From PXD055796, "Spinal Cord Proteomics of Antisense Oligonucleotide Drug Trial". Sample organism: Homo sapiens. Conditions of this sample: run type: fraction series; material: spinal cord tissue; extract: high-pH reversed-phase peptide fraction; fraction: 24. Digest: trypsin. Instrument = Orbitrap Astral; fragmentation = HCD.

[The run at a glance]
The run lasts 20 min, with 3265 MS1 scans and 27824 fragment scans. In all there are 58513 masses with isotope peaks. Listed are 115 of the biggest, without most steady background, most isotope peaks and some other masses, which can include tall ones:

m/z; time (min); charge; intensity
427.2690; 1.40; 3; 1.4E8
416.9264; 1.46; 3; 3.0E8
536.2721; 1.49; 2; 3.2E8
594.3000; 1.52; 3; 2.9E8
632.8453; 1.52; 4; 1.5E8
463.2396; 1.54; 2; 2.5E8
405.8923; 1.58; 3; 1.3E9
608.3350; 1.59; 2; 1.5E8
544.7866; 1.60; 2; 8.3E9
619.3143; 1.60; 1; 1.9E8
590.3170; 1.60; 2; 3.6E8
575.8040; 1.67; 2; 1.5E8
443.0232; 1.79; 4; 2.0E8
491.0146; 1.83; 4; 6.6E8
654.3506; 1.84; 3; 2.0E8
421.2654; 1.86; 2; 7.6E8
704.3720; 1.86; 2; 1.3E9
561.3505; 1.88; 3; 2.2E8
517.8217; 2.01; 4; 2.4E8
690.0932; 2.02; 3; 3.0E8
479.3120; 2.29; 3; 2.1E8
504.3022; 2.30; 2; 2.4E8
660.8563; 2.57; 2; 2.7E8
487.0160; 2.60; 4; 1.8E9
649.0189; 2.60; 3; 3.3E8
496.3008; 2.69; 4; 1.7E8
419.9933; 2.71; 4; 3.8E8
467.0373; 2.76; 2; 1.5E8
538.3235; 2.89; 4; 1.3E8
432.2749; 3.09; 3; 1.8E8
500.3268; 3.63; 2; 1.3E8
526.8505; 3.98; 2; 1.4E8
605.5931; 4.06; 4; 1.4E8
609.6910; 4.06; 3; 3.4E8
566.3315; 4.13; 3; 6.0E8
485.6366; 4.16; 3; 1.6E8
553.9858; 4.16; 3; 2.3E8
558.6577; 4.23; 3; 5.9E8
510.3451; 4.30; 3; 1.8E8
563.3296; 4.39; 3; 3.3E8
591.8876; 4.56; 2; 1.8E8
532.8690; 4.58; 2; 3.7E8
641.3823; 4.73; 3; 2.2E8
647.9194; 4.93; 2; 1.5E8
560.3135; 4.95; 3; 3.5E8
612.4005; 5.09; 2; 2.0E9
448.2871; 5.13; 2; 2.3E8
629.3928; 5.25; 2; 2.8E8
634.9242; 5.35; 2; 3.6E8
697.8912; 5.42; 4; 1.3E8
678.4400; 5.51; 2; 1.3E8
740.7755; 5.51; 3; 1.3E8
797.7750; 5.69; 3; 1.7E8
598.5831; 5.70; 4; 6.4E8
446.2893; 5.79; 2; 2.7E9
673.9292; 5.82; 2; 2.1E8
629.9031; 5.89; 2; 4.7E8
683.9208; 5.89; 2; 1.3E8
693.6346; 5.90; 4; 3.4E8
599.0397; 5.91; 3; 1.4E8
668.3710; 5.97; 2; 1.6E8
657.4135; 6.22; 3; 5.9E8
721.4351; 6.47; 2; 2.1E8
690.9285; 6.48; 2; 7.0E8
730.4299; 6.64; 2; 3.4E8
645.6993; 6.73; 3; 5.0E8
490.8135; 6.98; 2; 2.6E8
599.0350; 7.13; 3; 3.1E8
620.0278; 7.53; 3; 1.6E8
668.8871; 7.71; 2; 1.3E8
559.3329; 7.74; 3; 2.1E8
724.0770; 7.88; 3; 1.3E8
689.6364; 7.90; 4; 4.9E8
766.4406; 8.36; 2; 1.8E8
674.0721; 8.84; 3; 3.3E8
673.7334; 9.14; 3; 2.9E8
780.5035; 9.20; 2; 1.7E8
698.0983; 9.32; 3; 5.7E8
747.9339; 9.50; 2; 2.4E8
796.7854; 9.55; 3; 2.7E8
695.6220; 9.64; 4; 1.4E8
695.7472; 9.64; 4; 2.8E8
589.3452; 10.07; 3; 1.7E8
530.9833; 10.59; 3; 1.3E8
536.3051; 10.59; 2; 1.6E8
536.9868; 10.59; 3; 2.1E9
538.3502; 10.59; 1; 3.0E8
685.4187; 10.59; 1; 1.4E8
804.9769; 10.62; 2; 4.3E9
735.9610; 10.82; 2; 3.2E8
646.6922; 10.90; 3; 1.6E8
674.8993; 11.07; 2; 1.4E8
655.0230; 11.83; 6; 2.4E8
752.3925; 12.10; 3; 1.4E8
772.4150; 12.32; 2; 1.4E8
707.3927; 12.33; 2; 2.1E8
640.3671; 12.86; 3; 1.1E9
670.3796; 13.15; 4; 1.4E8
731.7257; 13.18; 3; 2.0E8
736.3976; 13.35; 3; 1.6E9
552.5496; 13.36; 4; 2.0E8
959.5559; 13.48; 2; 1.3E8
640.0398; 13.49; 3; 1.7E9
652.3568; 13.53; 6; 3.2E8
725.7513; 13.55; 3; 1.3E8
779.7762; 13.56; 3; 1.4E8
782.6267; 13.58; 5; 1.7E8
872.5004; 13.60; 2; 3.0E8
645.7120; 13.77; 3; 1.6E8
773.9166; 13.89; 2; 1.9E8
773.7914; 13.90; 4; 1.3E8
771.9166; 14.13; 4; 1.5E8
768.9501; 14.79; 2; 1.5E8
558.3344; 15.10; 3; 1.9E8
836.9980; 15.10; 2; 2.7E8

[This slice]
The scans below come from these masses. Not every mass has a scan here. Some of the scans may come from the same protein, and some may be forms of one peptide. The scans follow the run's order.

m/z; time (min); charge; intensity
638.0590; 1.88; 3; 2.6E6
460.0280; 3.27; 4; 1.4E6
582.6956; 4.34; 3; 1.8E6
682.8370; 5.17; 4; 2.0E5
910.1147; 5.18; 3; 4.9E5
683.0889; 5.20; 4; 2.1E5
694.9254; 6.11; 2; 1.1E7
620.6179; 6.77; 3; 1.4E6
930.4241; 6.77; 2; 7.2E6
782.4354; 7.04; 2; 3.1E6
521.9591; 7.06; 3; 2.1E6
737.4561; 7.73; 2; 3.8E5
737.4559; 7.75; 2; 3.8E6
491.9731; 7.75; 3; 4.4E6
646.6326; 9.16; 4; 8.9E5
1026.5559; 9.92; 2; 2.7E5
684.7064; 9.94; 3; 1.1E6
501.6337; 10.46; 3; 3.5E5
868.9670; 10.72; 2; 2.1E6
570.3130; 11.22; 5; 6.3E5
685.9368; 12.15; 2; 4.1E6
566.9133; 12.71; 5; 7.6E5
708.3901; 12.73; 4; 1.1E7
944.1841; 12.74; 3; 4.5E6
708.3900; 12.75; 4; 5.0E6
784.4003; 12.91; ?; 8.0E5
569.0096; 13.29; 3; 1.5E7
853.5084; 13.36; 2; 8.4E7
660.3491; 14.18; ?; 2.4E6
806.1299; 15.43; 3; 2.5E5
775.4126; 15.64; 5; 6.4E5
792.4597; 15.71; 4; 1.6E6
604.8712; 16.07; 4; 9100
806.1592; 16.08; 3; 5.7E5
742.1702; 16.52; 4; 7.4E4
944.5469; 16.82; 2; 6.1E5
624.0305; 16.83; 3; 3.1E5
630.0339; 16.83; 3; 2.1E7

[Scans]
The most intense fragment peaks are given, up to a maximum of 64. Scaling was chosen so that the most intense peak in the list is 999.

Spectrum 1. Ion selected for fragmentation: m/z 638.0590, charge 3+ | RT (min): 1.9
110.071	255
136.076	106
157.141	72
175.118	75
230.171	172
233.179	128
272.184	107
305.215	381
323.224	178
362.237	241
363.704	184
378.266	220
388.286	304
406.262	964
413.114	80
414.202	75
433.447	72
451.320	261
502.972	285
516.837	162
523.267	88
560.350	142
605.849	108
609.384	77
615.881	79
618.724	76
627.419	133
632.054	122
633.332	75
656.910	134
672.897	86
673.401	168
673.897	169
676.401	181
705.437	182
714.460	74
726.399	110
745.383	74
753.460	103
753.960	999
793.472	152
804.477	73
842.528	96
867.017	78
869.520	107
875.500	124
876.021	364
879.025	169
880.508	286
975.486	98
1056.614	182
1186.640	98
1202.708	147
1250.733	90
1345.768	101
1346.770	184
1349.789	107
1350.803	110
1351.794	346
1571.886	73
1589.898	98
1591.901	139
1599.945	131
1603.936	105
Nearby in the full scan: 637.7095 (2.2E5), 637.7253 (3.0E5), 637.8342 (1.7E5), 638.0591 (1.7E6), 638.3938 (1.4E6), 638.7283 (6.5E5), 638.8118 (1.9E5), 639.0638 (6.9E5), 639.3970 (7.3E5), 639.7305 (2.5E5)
Fragment matches:
753.960 y9^2
406.262 b1
305.215 whole tag
880.508 y6
502.972 y9^3
451.320 y1
378.266 a1
705.437 y8^2
516.837 b4^2
793.472 y5
560.350 b5^2
656.910 y7^2
627.419 PPK[TMTpro] internal
632.054 prec-H2O^3
609.384 y3
Leading candidate: [TMTpro]-TPPK[TMTpro]SPSSAK[TMTpro] (prob. 0.99)
Protein: Microtubule-associated protein tau (MAPT, P10636)

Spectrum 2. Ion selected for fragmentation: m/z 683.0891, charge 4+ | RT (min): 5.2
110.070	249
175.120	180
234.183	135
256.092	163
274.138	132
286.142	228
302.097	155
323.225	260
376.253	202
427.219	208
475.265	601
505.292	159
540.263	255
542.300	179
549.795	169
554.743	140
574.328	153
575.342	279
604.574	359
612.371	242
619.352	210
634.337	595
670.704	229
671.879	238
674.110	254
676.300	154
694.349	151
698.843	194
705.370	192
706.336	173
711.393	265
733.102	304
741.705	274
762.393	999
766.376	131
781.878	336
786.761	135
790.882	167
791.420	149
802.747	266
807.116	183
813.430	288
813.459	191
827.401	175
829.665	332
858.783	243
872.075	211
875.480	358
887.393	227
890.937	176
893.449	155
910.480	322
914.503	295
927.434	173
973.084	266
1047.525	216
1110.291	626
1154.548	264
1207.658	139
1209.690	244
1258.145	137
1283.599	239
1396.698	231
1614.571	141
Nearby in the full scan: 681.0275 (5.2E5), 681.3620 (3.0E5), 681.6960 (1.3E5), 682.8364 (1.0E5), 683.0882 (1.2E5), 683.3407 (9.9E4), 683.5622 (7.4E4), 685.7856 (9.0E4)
Fragment matches:
762.393 b5
475.265 y4
634.337 b3
875.480 b6
781.878 y15-H2O^2
910.480 y9
914.503 b7-H2O
711.393 y6
1154.548 y11
110.070 immonium H
1283.599 y12
1396.698 y13
286.142 IGD internal
1047.525 b8
427.219 PSLE internal
376.253 b1
698.843 y13^2
705.370 b4
175.120 y1
927.434 y18^2
790.882 y15^2
505.292 b2
893.449 y9-NH3
574.328 y5
Leading candidate: [TMTpro]-AEEAGIGDTPSLEDEAAGHVTQAR isolated at M+1 (prob. 0.99)
Protein: a variant or close relative of Microtubule-associated protein tau (MAPT, P10636)

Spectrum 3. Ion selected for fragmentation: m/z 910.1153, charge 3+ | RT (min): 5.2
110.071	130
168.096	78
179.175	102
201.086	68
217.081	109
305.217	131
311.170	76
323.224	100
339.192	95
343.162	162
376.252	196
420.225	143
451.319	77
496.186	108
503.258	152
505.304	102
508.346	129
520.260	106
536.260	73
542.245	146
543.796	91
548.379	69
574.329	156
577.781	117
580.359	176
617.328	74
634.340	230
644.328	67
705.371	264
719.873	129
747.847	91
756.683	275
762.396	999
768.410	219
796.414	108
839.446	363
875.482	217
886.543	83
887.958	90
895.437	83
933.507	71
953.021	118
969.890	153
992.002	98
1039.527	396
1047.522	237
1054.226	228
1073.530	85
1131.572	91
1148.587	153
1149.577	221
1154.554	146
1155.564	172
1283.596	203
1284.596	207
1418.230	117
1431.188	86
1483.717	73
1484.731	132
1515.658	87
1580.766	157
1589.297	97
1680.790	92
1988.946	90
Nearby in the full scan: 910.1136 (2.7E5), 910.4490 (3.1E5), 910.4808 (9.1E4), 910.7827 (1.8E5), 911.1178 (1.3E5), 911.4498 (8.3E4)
Fragment matches:
762.396 b5
1039.527 y10
839.446 y8
705.371 b4
1047.522 b8
634.340 b3
768.410 y7
875.482 b6
1284.596 y12+i
1283.596 y12
376.252 b1
1155.564 y11+i
343.162 GIGD internal
1580.766 y15
574.329 y5
1148.587 b9
542.245 PSLED internal
1154.554 y11
420.225 y8^2
305.217 whole tag
110.071 immonium H
577.781 y11^2
217.081 DT internal
520.260 y10^2
1483.717 y14
201.086 EA internal
Leading candidate: [TMTpro]-AEEAGIGDTPSLEDEAAGHVTQAR (prob. 0.99)
Protein: a variant or close relative of Microtubule-associated protein tau (MAPT, P10636)

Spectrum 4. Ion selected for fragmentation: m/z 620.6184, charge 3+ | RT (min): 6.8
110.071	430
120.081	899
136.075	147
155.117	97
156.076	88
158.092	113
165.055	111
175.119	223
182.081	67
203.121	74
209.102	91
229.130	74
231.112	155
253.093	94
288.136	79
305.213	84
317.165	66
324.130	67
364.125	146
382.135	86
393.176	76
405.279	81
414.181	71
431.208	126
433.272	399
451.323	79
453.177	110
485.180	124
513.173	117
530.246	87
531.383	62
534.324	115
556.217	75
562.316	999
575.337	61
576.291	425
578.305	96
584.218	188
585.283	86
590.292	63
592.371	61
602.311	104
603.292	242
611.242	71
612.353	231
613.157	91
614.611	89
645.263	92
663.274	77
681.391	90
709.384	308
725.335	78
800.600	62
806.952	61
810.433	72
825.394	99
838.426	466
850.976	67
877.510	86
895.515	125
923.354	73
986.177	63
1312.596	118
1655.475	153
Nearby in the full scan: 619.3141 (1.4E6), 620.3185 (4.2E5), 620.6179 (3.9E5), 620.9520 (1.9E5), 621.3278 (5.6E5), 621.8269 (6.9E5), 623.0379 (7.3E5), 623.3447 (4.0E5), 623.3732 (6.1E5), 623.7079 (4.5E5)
Fragment matches:
562.316 b2
120.081 immonium F
838.426 b4
110.071 immonium H
433.272 b1
709.384 b3
136.075 immonium Y
364.125 EDH-H2O internal
1312.596 b8
513.173 MEDH internal
534.324 a2
453.177 y8-H2O^2
253.093 DH internal
645.263 y6-H2O
209.102 HA internal
681.391 a3
614.611 prec-H2O^3
382.135 EDH internal
305.213 whole tag
405.279 a1
725.335 b9^2
663.274 y6
393.176 y4-H2O
923.354 y8
810.433 a4
182.081 y1
324.130 DHA internal
Leading candidate: [TMTpro]-QEFEVMEDHAGTY (prob. 0.99)
Protein: Microtubule-associated protein tau (MAPT, P10636)

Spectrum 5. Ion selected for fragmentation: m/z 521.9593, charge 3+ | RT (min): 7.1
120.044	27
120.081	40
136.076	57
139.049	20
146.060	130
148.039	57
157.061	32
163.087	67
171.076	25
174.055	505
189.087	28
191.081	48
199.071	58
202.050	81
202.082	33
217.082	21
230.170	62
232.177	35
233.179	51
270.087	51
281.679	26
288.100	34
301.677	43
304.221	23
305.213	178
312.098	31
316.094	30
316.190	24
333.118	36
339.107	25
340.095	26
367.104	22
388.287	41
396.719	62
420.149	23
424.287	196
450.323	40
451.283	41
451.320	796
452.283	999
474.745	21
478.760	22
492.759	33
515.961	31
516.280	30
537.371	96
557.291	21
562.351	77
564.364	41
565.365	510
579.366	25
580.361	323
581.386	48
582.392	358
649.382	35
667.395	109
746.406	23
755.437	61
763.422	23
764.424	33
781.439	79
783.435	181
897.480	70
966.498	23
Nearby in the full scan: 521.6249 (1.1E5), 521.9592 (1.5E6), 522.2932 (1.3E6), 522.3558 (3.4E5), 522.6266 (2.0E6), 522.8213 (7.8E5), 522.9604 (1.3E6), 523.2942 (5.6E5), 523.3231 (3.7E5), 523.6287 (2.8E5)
Fragment matches:
452.283 b1
451.320 y1
565.365 b2
580.361 y2
424.287 a1
305.213 whole tag
667.395 y3
537.371 a2
562.351 y2-H2O
897.480 b5
199.071 SE-H2O internal
120.081 immonium F
649.382 y3-H2O
515.961 prec-H2O^3
516.280 prec-NH3^3
189.087 SE-CO internal
281.679 y2-H2O^2
966.498 b6-H2O
217.082 SE internal
Leading candidate: [TMTpro]-FIQM[Oxidation]GSEK[TMTpro] (prob. 0.95)
Protein: Pantothenate kinase 1 (PANK1, Q8TE04)

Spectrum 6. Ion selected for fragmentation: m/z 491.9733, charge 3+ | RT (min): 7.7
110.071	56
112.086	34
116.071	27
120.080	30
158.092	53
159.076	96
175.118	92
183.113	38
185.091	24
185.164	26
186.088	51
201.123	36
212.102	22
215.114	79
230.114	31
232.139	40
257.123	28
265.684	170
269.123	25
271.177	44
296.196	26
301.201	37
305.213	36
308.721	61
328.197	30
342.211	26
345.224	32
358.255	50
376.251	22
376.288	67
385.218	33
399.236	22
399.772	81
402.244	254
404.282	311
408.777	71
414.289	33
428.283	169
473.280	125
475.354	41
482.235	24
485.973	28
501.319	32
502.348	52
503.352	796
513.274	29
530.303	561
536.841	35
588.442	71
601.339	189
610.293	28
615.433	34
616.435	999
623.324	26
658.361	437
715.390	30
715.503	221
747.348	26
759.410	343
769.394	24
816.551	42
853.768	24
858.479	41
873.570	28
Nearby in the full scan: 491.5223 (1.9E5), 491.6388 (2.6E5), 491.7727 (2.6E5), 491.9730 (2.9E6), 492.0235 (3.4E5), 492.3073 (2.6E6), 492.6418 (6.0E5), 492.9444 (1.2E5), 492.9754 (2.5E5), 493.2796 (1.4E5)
Fragment matches:
616.435 b3
503.352 b2
530.303 y6
658.361 y8
759.410 y9
404.282 b1
402.244 y4
715.503 b4
601.339 y7
473.280 y5
159.076 TG internal
175.118 y1
215.114 y2-NH3
588.442 a3
376.288 a1
158.092 y1-NH3
186.088 GAG internal
816.551 b5
475.354 a2
858.479 y10
232.139 y2
183.113 VT-H2O internal
305.213 whole tag
201.123 VT internal
112.086 immonium R-NH3
385.218 y4-NH3
345.224 y3
230.114 TGA internal
328.197 y3-NH3
513.274 y6-NH3
873.570 b6
485.973 prec-H2O^3
257.123 GAGA internal
212.102 TGA-H2O internal
Leading candidate: [TMTpro]-VVLVTGAGAGLGR (prob. 0.99)
Protein: Peroxisomal multifunctional enzyme type 2 (HSD17B4, P51659)

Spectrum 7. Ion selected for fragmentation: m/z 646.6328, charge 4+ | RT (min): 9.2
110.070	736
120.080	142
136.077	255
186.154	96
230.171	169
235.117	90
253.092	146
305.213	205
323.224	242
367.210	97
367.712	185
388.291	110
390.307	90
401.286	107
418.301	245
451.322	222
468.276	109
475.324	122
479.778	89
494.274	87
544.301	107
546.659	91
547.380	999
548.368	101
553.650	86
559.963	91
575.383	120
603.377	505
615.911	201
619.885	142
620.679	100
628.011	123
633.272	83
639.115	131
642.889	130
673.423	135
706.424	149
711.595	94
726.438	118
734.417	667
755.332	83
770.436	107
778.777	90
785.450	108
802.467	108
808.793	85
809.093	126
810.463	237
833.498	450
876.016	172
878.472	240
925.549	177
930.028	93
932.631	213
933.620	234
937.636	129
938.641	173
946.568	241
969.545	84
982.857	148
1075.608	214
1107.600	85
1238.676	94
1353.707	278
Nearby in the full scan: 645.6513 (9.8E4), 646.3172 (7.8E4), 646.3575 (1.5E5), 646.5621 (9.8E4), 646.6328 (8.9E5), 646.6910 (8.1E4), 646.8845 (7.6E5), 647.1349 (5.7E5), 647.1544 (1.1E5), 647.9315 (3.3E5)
Fragment matches:
547.380 y4^2
110.070 immonium H
734.417 b4
603.377 b3
833.498 b5
1353.707 b9
136.077 immonium Y
418.301 b1
946.568 b6
810.463 y8-H2O^2
451.322 y1
1075.608 b7
305.213 whole tag
615.911 y5^2
925.549 y10^2
876.016 y9^2
706.424 a4
253.092 DH internal
673.423 y6^2
475.324 b2
575.383 a3
1238.676 b8
546.659 y8^3
390.307 a1
235.117 HP internal
Leading candidate: [TMTpro]-LGQMVLEYDHPLK[TMTpro]K[TMTpro] (prob. 0.99)
Protein: Nck-associated protein 1-like (NCKAP1L, P55160)

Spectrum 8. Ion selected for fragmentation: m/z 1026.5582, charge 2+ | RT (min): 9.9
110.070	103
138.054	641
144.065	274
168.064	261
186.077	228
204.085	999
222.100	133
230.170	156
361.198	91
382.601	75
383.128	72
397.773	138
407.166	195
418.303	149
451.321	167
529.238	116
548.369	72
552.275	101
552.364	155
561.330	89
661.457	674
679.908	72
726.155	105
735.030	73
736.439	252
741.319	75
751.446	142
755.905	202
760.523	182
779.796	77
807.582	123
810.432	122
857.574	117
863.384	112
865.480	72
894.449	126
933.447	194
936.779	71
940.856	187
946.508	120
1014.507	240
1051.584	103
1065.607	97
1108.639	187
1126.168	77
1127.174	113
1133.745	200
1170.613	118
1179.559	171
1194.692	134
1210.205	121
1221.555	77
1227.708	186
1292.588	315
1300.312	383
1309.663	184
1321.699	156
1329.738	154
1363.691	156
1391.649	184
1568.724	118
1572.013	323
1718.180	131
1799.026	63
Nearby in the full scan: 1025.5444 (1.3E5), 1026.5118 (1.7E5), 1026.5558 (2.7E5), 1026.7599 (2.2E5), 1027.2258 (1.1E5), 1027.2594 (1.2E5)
Fragment matches:
661.457 y3
1292.588 b9
933.447 b5
1391.649 b10
760.523 y4
451.321 y1
552.275 b2
1221.555 b8
Leading candidate: [TMTpro]-SC[Carbamidomethyl]SFFSSNAVPLK[TMTpro] (prob. 0.99)
Protein: Phosphatidylinositol 4-phosphate 3-kinase C2 domain-containing subunit alpha (PIK3C2A, O00443)

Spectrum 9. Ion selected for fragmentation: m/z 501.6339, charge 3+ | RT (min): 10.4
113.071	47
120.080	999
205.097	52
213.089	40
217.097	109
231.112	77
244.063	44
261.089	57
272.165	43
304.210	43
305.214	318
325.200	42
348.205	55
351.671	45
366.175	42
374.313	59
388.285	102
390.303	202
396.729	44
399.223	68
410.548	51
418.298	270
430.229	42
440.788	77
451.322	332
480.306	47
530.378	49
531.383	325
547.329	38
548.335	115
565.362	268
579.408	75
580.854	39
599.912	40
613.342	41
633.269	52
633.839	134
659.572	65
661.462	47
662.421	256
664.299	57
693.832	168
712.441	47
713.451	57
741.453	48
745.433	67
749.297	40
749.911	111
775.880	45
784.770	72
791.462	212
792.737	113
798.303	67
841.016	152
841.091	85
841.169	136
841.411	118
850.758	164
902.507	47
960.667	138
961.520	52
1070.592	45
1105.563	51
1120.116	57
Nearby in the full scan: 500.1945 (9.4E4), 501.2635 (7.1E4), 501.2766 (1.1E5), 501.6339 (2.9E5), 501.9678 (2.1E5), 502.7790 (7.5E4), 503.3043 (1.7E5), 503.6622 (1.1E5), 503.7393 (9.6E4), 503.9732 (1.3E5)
Fragment matches:
120.080 immonium F
451.322 y1
531.383 b2
305.214 whole tag
418.298 b1
565.362 y2
662.421 b3
791.462 b4
390.303 a1
548.335 y2-NH3
261.089 ME internal
348.205 y3-NH3^2
712.441 y3
Leading candidate: [TMTpro]-ILMEFNK[TMTpro] (prob. 0.99)
Protein: Structural maintenance of chromosomes protein 3 (SMC3, Q9UQE7)

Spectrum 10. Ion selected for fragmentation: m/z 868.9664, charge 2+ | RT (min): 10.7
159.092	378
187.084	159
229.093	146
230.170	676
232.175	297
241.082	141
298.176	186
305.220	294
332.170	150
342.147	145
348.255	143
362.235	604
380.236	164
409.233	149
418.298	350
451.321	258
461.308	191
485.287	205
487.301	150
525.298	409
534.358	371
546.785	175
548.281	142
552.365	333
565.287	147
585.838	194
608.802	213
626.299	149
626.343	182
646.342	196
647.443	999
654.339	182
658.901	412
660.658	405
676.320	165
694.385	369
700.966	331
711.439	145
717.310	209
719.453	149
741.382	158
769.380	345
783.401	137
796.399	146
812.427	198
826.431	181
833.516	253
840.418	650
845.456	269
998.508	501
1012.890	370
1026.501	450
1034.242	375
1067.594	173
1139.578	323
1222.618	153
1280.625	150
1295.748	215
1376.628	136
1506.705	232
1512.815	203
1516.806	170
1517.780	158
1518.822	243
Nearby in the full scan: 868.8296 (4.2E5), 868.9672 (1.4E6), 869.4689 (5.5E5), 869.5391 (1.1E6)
Fragment matches:
647.443 y3-CH4SO
840.418 b4
362.235 b1
998.508 a5
1026.501 b5
525.298 b2
159.092 immonium W
534.358 y2-CH4SO
1139.578 b6
451.321 y1
833.516 y4-CH4SO
812.427 a4
626.343 a3
654.339 b3
1222.618 b7-CH4SO
711.439 y3
Leading candidate: [TMTpro]-GYEWWLM[Oxidation]K[TMTpro] (prob. 0.99)
Protein: Galactocerebrosidase (GALC, P54803)

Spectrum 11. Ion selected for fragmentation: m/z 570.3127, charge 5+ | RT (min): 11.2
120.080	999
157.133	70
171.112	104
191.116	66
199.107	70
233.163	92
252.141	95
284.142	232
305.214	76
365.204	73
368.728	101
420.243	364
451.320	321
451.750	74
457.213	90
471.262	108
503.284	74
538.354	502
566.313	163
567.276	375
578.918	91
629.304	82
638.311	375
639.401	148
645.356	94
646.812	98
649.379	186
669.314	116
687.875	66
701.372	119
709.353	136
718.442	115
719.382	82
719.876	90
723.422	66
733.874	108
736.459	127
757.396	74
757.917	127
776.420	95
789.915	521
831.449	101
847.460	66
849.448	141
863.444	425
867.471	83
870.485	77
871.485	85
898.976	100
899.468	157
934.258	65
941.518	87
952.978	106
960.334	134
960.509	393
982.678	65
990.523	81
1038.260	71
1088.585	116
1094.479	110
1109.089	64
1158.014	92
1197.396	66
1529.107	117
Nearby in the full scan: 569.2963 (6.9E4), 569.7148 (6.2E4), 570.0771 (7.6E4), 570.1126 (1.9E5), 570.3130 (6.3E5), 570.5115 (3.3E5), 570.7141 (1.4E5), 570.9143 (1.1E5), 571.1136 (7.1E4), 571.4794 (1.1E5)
Fragment matches:
120.080 immonium F
789.915 b11^2
538.354 y2
863.444 b12^2
567.276 b2
638.311 b3
420.243 b1
451.320 y1
639.401 y3
709.353 b4
736.459 y4
718.442 y4-H2O
171.112 PT-CO internal
368.728 y4^2
898.976 b13^2
645.356 b4-CH4SO
990.523 b15-NH3^2
305.214 whole tag
199.107 PT internal
Leading candidate: [TMTpro]-DM[Oxidation]AAFNERPIIFALSNPTSK[TMTpro] isolated at M+1 (prob. 0.99)
Protein: NADP-dependent malic enzyme (ME1, P48163)

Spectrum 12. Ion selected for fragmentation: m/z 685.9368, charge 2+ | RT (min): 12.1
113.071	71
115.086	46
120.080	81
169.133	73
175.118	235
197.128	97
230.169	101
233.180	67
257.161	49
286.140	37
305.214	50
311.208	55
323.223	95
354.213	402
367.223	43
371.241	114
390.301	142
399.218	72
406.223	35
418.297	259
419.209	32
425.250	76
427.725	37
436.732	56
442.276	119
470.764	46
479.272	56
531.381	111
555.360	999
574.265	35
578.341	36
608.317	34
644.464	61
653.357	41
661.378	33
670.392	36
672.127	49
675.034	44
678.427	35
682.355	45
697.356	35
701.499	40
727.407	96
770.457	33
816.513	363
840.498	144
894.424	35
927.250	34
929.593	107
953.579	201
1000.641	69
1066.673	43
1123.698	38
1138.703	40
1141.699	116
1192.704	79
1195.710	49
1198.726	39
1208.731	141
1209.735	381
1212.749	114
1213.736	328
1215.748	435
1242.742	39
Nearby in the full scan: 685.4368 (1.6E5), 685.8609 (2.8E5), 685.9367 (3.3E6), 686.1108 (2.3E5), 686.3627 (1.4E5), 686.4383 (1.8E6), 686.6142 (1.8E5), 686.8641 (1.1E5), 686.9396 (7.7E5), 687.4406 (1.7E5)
Fragment matches:
555.360 y5
354.213 y3-NH3
816.513 b5
418.297 b1
175.118 y1
953.579 y9
840.498 y8
390.301 a1
442.276 y4
371.241 y3
531.381 b2
929.593 b6
197.128 PV internal
727.407 y7
425.250 y4-NH3
169.133 PV-CO internal
1000.641 b7
644.464 b3
305.214 whole tag
257.161 y2-NH3
653.357 y6-NH3
286.140 LGD internal
670.392 y6
Leading candidate: [TMTpro]-LLLGDLAPVR (prob. 0.99)
Protein: ATP-binding cassette sub-family F member 3 (ABCF3, Q9NUQ8)

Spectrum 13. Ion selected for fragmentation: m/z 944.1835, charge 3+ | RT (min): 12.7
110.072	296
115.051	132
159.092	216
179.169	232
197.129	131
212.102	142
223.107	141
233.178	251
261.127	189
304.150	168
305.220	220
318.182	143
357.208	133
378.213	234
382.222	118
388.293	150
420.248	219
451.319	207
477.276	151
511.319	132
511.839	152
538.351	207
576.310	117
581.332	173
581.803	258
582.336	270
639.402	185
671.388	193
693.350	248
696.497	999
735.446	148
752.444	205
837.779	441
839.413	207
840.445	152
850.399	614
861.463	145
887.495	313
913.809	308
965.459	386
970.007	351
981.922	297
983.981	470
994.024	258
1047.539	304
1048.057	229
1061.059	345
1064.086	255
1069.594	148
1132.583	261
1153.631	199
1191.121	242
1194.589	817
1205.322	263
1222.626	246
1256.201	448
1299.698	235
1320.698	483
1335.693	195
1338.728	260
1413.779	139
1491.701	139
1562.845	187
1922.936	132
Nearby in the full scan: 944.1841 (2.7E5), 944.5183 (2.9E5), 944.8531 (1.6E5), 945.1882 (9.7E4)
Fragment matches:
693.350 b4
1048.057 b16^2
420.248 b1
451.319 y1
538.351 y2
1562.845 b11
639.402 y3
1069.594 y16^2
Leading candidate: [TMTpro]-DMAAFNERPIIFALSNPTSK[TMTpro] (prob. 0.90)
Protein: NADP-dependent malic enzyme (ME1, P48163)

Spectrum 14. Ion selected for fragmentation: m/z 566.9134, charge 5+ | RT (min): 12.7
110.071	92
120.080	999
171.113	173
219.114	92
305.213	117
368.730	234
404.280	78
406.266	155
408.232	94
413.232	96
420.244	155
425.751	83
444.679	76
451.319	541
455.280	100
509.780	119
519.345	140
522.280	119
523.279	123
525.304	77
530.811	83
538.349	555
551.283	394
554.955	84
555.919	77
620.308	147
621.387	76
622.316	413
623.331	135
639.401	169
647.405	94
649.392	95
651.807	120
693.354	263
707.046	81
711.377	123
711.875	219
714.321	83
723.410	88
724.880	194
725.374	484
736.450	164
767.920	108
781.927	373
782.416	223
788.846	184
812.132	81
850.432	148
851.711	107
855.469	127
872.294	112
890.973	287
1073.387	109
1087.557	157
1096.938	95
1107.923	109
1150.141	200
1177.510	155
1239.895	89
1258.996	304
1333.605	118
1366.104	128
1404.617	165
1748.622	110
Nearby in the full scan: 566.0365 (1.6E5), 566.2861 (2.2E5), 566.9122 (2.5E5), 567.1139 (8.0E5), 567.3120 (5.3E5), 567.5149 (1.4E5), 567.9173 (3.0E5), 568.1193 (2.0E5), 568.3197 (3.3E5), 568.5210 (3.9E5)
The same neutral mass as scan 13, at another charge and at about the same time. Recurring here: that scan's b1, b4, y1, y2 and y3.
Fragment matches:
120.080 immonium F
538.349 y2
451.319 y1
725.374 b10^2
622.316 b3
551.283 b2
781.927 b11^2
890.973 b13^2
693.354 b4
368.730 y4^2
639.401 y3
736.450 y4
1087.557 b17-H2O^2
420.244 b1
620.308 b8^2
523.279 a2
305.213 whole tag
219.114 AF internal
425.751 y5^2
621.387 y3-H2O
Leading candidate: [TMTpro]-DMAAFNERPIIFALSNPTSK[TMTpro] (prob. 0.99)
Protein: NADP-dependent malic enzyme (ME1, P48163)

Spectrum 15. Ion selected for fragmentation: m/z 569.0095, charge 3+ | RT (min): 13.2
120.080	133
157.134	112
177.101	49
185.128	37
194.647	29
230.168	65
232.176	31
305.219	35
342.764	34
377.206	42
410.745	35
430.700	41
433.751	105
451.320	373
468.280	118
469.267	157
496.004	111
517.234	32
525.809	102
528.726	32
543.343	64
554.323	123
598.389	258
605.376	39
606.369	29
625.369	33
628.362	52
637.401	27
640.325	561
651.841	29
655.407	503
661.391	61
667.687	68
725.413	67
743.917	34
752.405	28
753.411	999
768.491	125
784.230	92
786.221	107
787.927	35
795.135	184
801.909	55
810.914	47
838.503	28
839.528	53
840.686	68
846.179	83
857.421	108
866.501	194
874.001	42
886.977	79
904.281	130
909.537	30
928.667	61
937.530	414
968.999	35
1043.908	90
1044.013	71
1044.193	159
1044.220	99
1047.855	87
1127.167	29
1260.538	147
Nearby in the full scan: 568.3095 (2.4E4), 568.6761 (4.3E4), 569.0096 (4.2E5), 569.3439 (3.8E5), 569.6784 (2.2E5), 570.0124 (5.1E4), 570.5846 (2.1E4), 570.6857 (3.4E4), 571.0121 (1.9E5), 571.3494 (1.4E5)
Fragment matches:
753.411 b4
640.325 b3
655.407 y3
937.530 b6
451.320 y1
598.389 y2
866.501 b5
120.080 immonium F
768.491 y4
468.280 b1
157.134 IA-CO internal
725.413 a4
839.528 y5
185.128 IA internal
909.537 a6
838.503 a5
637.401 y3-H2O
Leading candidate: [TMTpro]-YGDLIALGFK[TMTpro] (prob. 0.99)
Protein: Long-chain-fatty-acid--CoA ligase ACSBG1 (ACSBG1, Q96GR2)

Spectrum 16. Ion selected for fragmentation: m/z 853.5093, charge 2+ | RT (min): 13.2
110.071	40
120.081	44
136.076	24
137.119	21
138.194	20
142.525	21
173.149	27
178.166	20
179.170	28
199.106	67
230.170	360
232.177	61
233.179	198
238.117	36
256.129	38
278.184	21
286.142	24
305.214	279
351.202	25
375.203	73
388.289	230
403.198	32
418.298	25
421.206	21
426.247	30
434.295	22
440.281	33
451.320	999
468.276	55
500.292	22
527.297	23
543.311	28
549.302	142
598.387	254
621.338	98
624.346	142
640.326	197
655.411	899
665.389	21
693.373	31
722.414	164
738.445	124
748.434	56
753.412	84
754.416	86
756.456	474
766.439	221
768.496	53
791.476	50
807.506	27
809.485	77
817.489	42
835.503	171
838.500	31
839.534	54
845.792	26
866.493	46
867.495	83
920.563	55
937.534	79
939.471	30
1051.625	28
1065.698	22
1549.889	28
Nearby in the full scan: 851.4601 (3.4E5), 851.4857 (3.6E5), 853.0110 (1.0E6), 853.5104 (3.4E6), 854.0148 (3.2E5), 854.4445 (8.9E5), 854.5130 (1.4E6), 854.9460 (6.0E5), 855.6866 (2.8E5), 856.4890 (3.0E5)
Fragment matches:
451.320 y1
655.411 y3
305.214 whole tag
598.387 y2
640.326 b3
754.416 b4+i
753.412 b4
867.495 b5+i
937.534 b6
468.276 b1
839.534 y5
768.496 y4
866.493 b5
120.081 immonium F
440.281 a1
838.500 a5
286.142 GDL internal
136.076 immonium Y
1065.698 y7
434.295 y1-NH3
Leading candidate: [TMTpro]-YGDLIALGFK[TMTpro] isolated at M+1 (prob. 0.99)
Protein: Long-chain-fatty-acid--CoA ligase ACSBG1 (ACSBG1, Q96GR2)

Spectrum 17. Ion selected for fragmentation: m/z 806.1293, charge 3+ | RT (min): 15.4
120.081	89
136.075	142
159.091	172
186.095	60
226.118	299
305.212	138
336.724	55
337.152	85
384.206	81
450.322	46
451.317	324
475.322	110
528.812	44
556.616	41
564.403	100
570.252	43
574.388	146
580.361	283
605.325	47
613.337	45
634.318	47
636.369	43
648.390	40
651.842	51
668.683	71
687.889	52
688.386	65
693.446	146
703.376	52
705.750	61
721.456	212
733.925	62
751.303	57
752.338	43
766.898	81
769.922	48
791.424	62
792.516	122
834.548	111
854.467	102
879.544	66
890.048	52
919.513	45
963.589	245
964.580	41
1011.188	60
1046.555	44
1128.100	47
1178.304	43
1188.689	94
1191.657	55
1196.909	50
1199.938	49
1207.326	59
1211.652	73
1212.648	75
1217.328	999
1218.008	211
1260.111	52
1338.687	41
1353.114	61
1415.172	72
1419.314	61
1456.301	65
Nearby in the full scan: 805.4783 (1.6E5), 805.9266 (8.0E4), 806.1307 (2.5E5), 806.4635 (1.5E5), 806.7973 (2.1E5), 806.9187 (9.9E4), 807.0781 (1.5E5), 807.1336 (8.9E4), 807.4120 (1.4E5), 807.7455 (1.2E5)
Fragment matches:
451.317 y1
580.361 y2
963.589 b6
721.456 b4
159.091 immonium W
693.446 y3
574.388 b3
136.075 immonium Y
305.212 whole tag
792.516 y4
834.548 b5
475.322 b2
1188.689 b8
120.081 immonium F
1212.648 y7-NH3+i
1211.652 y7-NH3
879.544 y5
Leading candidate: [TMTpro]-AVVFLEPQWYSVLEK[TMTpro] (prob. 0.99)
Protein: Low affinity immunoglobulin gamma Fc region receptor III-B (FCGR3B, O75015)

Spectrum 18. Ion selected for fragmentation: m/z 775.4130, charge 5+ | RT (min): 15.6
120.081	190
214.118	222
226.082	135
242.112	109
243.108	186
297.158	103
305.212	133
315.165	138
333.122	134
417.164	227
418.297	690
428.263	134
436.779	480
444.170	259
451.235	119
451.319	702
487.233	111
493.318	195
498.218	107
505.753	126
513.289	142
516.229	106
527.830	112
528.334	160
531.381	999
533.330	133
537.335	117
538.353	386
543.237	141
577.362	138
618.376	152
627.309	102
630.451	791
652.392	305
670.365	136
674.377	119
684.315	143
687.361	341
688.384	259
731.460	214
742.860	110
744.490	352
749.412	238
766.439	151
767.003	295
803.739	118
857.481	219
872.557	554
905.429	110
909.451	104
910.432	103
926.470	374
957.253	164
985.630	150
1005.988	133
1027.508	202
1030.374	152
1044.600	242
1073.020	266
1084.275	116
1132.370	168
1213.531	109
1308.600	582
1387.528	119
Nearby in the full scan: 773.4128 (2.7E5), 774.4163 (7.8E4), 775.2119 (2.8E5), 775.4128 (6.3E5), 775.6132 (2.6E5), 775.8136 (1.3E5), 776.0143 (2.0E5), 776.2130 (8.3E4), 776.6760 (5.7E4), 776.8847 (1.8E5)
Fragment matches:
531.381 b2
630.451 b3
451.319 y1
418.297 b1
872.557 b5
538.353 y2
926.470 y5
744.490 b4
652.392 y3
444.170 DDVN internal
749.412 y4-NH3
417.164 SVDD internal
214.118 VN internal
1027.508 y6
243.108 NQ internal
766.439 y4
985.630 b6
315.165 LSN internal
333.122 TC[Carbamidomethyl]A internal
305.212 whole tag
505.753 y6-NH3^2
909.451 y5-NH3
297.158 LSN-H2O internal
Leading candidate: [TMTpro]-ILVNQLSVDDVNVLTC[Carbamidomethyl]ATGTLSNLTC[Carbamidomethyl]NNSK[TMTpro] isolated at M+1 (prob. 0.90)
Protein: Junction plakoglobin (JUP, P14923)

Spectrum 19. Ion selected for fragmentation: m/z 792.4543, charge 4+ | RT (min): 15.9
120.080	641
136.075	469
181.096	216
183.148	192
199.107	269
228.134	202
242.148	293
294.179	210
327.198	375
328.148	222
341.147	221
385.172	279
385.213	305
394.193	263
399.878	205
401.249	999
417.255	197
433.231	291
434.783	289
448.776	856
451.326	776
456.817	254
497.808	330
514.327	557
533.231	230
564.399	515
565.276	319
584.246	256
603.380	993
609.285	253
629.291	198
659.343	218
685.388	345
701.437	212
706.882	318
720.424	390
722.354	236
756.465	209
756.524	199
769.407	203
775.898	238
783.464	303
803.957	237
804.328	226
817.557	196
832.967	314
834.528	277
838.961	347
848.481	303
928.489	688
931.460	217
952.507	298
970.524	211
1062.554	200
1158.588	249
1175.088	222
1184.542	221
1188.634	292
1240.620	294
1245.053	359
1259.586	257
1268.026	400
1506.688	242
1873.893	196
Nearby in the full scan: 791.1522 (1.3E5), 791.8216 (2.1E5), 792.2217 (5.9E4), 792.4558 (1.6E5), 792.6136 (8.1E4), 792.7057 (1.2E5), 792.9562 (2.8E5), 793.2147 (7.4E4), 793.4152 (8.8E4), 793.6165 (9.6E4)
Fragment matches:
603.380 b3
451.326 y1
564.399 y2
136.075 immonium Y
783.464 b5-H2O
Leading candidate: [TMTpro]-IGQPTLLLYVDAGPETMTQ[Deamidated]RLLK[TMTpro] (prob. 0.50)
Protein: Adenylate kinase isoenzyme 1 (AK1, P00568), if the peptide is right

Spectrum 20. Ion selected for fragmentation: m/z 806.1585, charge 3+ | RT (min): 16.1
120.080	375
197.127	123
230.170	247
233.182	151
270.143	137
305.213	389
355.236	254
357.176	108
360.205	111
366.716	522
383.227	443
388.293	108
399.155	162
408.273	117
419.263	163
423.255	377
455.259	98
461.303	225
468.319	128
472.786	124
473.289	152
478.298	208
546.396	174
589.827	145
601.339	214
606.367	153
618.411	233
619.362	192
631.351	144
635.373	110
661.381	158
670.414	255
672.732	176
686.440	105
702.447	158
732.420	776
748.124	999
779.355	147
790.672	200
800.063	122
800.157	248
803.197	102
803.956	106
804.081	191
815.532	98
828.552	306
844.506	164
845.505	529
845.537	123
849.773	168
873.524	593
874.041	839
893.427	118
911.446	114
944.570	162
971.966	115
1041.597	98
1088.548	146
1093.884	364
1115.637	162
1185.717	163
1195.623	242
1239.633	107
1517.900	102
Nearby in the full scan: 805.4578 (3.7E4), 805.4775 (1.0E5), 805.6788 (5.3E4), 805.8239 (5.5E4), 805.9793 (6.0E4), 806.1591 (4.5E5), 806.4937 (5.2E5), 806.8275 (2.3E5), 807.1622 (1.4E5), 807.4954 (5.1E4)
Fragment matches:
874.041 b10^2
732.420 b4
845.505 b5
383.227 PTAL internal
305.213 whole tag
670.414 y7
355.236 ALIG internal
800.157 prec-H2O^3
419.263 b1
944.570 b6
661.381 b3
702.447 K[TMTpro]PTA internal
270.143 PTA internal
357.176 VQE internal
Leading candidate: [TMTpro]-NLEAIVQEIK[TMTpro]PTALIGV (prob. 0.90)
Protein: NADP-dependent malic enzyme (ME1, P48163)

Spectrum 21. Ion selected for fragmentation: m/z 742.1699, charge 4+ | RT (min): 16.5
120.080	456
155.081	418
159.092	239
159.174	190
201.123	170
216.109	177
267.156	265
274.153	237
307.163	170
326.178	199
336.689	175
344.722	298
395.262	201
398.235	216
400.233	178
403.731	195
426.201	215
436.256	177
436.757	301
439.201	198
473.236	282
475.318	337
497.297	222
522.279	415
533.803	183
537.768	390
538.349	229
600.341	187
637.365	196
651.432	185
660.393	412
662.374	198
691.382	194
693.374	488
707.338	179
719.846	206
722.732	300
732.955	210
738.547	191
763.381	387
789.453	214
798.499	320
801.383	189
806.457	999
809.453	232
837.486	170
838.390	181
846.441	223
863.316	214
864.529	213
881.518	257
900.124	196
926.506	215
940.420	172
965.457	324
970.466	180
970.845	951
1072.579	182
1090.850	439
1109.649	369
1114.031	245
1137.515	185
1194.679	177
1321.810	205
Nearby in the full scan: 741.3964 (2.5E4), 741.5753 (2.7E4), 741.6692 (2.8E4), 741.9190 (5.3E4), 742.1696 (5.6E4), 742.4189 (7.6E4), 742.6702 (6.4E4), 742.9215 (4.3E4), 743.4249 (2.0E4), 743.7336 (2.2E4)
Fragment matches:
806.457 b5
693.374 b4
120.080 immonium F
660.393 y9^2
1109.649 y7
798.499 y4
538.349 y2
395.262 AIPL internal
651.432 y3
Leading candidate: [TMTpro]-EATSIPGFPAEGAIPLPVDFLSK[TMTpro] isolated at M+1 (prob. 0.90)
Protein: Microtubule-associated protein tau (MAPT, P10636)

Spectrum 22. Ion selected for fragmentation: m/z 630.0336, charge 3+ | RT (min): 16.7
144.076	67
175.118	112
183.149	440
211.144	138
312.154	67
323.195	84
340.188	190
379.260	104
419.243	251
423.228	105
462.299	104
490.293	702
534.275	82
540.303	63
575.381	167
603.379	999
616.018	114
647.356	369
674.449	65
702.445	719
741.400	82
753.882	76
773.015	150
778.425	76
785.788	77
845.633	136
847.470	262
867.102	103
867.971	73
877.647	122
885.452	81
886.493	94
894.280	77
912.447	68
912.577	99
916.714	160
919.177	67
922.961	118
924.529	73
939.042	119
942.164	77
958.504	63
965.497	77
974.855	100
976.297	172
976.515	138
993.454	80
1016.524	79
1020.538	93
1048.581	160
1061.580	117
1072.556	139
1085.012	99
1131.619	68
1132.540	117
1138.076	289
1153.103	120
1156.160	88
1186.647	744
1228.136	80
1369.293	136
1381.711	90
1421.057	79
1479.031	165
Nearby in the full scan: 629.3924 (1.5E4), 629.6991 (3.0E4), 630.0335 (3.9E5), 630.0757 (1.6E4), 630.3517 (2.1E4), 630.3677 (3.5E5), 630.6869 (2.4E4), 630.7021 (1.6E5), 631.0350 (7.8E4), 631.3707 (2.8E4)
Fragment matches:
603.379 b3
1186.647 y10
702.445 b4
490.293 b2
183.149 PL-CO internal
647.356 y5
847.470 y7
419.243 y3
340.188 PLE internal
575.381 a3
1072.556 y9-NH3
211.144 PL internal
976.515 y8
175.118 y1
462.299 a2
912.577 b6
534.275 y4
674.449 a4
540.303 PLETV internal
958.504 y8-H2O
Leading candidate: [TMTpro]-GQLVPLETVLDMLR (prob. 0.99)
Protein: Adenylate kinase isoenzyme 1 (AK1, P00568)

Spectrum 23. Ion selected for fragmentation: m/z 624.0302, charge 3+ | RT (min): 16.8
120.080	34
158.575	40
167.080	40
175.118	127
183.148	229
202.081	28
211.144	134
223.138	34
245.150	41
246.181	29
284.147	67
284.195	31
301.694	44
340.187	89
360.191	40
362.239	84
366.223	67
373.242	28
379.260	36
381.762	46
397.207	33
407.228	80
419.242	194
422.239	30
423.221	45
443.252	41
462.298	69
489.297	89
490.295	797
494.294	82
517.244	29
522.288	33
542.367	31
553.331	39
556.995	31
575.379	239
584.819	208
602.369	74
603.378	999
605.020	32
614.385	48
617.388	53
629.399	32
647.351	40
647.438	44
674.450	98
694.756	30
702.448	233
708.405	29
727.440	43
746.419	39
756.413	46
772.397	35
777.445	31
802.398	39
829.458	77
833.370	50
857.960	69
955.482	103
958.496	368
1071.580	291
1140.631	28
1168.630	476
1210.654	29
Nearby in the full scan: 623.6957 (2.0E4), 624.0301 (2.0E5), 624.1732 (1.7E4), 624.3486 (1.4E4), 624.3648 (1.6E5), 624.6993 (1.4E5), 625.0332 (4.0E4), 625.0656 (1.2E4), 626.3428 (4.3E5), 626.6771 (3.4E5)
Relative to scan 22, this peptide measures about 18.01 Da lighter. Shared peaks include that scan's b2, b3, b4, y1, y3 and y5. Shifted by that mass: scan 22's y7 to 829.458, y8 to 958.496, y10 to 1168.630.
Fragment matches:
603.378 b3
490.295 b2
1168.630 y10
958.496 y8
1071.580 y9
575.379 a3
702.448 b4
183.148 PL-CO internal
584.819 y10^2
419.242 y3
211.144 PL internal
175.118 y1
674.450 a4
340.187 PLE internal
362.239 b1
829.458 y7
462.298 a2
423.221 PLET[Dehydrated] internal
647.351 y5
746.419 y6
522.288 PLET[Dehydrated]V internal
517.244 y4-NH3
Leading candidate: [TMTpro]-GQLVPLET[Dehydrated]VLDMLR (prob. 0.85)
Protein: Adenylate kinase isoenzyme 1 (AK1, P00568)

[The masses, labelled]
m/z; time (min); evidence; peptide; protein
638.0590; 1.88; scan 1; [TMTpro]-TPPK[TMTpro]SPSSAK[TMTpro]; MAPT
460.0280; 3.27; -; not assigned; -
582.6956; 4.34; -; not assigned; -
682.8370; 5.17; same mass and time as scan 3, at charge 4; [TMTpro]-AEEAGIGDTPSLEDEAAGHVTQAR; a variant or close relative of MAPT
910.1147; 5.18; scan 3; [TMTpro]-AEEAGIGDTPSLEDEAAGHVTQAR; a variant or close relative of MAPT
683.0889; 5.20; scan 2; [TMTpro]-AEEAGIGDTPSLEDEAAGHVTQAR isolated at M+1; a variant or close relative of MAPT
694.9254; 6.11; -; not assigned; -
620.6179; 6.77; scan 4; [TMTpro]-QEFEVMEDHAGTY; MAPT
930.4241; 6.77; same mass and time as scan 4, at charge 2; [TMTpro]-QEFEVMEDHAGTY; MAPT
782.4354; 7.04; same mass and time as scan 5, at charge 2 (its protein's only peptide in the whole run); [TMTpro]-FIQM[Oxidation]GSEK[TMTpro]; PANK1 (rests on one peptide)
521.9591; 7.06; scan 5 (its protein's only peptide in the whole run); [TMTpro]-FIQM[Oxidation]GSEK[TMTpro]; PANK1 (rests on one peptide)
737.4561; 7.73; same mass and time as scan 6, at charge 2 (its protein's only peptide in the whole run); [TMTpro]-VVLVTGAGAGLGR; HSD17B4 (rests on one peptide)
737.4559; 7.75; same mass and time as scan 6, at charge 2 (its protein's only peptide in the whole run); [TMTpro]-VVLVTGAGAGLGR; HSD17B4 (rests on one peptide)
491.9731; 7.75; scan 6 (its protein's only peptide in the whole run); [TMTpro]-VVLVTGAGAGLGR; HSD17B4 (rests on one peptide)
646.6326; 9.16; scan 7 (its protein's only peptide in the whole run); [TMTpro]-LGQMVLEYDHPLK[TMTpro]K[TMTpro]; NCKAP1L (rests on one peptide)
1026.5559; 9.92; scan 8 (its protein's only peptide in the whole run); [TMTpro]-SC[Carbamidomethyl]SFFSSNAVPLK[TMTpro]; PIK3C2A (rests on one peptide)
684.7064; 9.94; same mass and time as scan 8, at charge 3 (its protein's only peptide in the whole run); [TMTpro]-SC[Carbamidomethyl]SFFSSNAVPLK[TMTpro]; PIK3C2A (rests on one peptide)
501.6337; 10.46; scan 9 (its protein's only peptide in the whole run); [TMTpro]-ILMEFNK[TMTpro]; SMC3 (rests on one peptide)
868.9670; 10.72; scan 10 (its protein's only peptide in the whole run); [TMTpro]-GYEWWLM[Oxidation]K[TMTpro]; GALC (rests on one peptide)
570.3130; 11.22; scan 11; [TMTpro]-DM[Oxidation]AAFNERPIIFALSNPTSK[TMTpro] isolated at M+1; ME1
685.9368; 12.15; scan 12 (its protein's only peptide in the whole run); [TMTpro]-LLLGDLAPVR; ABCF3 (rests on one peptide)
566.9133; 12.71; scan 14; [TMTpro]-DMAAFNERPIIFALSNPTSK[TMTpro]; ME1
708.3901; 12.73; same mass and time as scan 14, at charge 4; [TMTpro]-DMAAFNERPIIFALSNPTSK[TMTpro]; ME1
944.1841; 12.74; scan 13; [TMTpro]-DMAAFNERPIIFALSNPTSK[TMTpro]; ME1
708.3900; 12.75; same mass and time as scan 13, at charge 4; [TMTpro]-DMAAFNERPIIFALSNPTSK[TMTpro]; ME1
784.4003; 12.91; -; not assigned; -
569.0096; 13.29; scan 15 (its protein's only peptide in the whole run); [TMTpro]-YGDLIALGFK[TMTpro]; ACSBG1 (rests on one peptide)
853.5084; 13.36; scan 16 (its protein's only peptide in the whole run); [TMTpro]-YGDLIALGFK[TMTpro] isolated at M+1; ACSBG1 (rests on one peptide)
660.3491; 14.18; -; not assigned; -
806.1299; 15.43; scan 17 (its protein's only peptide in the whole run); [TMTpro]-AVVFLEPQWYSVLEK[TMTpro]; FCGR3B (rests on one peptide)
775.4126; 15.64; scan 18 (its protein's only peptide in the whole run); [TMTpro]-ILVNQLSVDDVNVLTC[Carbamidomethyl]ATGTLSNLTC[Carbamidomethyl]NNSK[TMTpro] isolated at M+1; JUP (rests on one peptide)
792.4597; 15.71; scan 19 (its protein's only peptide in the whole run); [TMTpro]-IGQPTLLLYVDAGPETMTQ[Deamidated]RLLK[TMTpro] (uncertain); AK1, if the peptide is right (rests on one peptide)
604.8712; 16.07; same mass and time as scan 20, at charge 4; [TMTpro]-NLEAIVQEIK[TMTpro]PTALIGV; ME1
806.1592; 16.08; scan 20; [TMTpro]-NLEAIVQEIK[TMTpro]PTALIGV; ME1
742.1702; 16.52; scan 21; [TMTpro]-EATSIPGFPAEGAIPLPVDFLSK[TMTpro] isolated at M+1; MAPT
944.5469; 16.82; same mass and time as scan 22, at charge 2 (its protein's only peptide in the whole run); [TMTpro]-GQLVPLETVLDMLR; AK1 (rests on one peptide)
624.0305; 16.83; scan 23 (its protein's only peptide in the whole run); [TMTpro]-GQLVPLET[Dehydrated]VLDMLR; AK1 (rests on one peptide)
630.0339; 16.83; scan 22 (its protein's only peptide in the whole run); [TMTpro]-GQLVPLETVLDMLR; AK1 (rests on one peptide)

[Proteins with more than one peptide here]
- Scans 1, 2, 3, 4 and 21: 4 peptides of Microtubule-associated protein tau (MAPT, P10636) or of its close relatives.
- Scans 11, 13, 14 and 20: 2 peptides of NADP-dependent malic enzyme (ME1, P48163). These scans cover residues 363-379 and 393-412 of its 572 residues.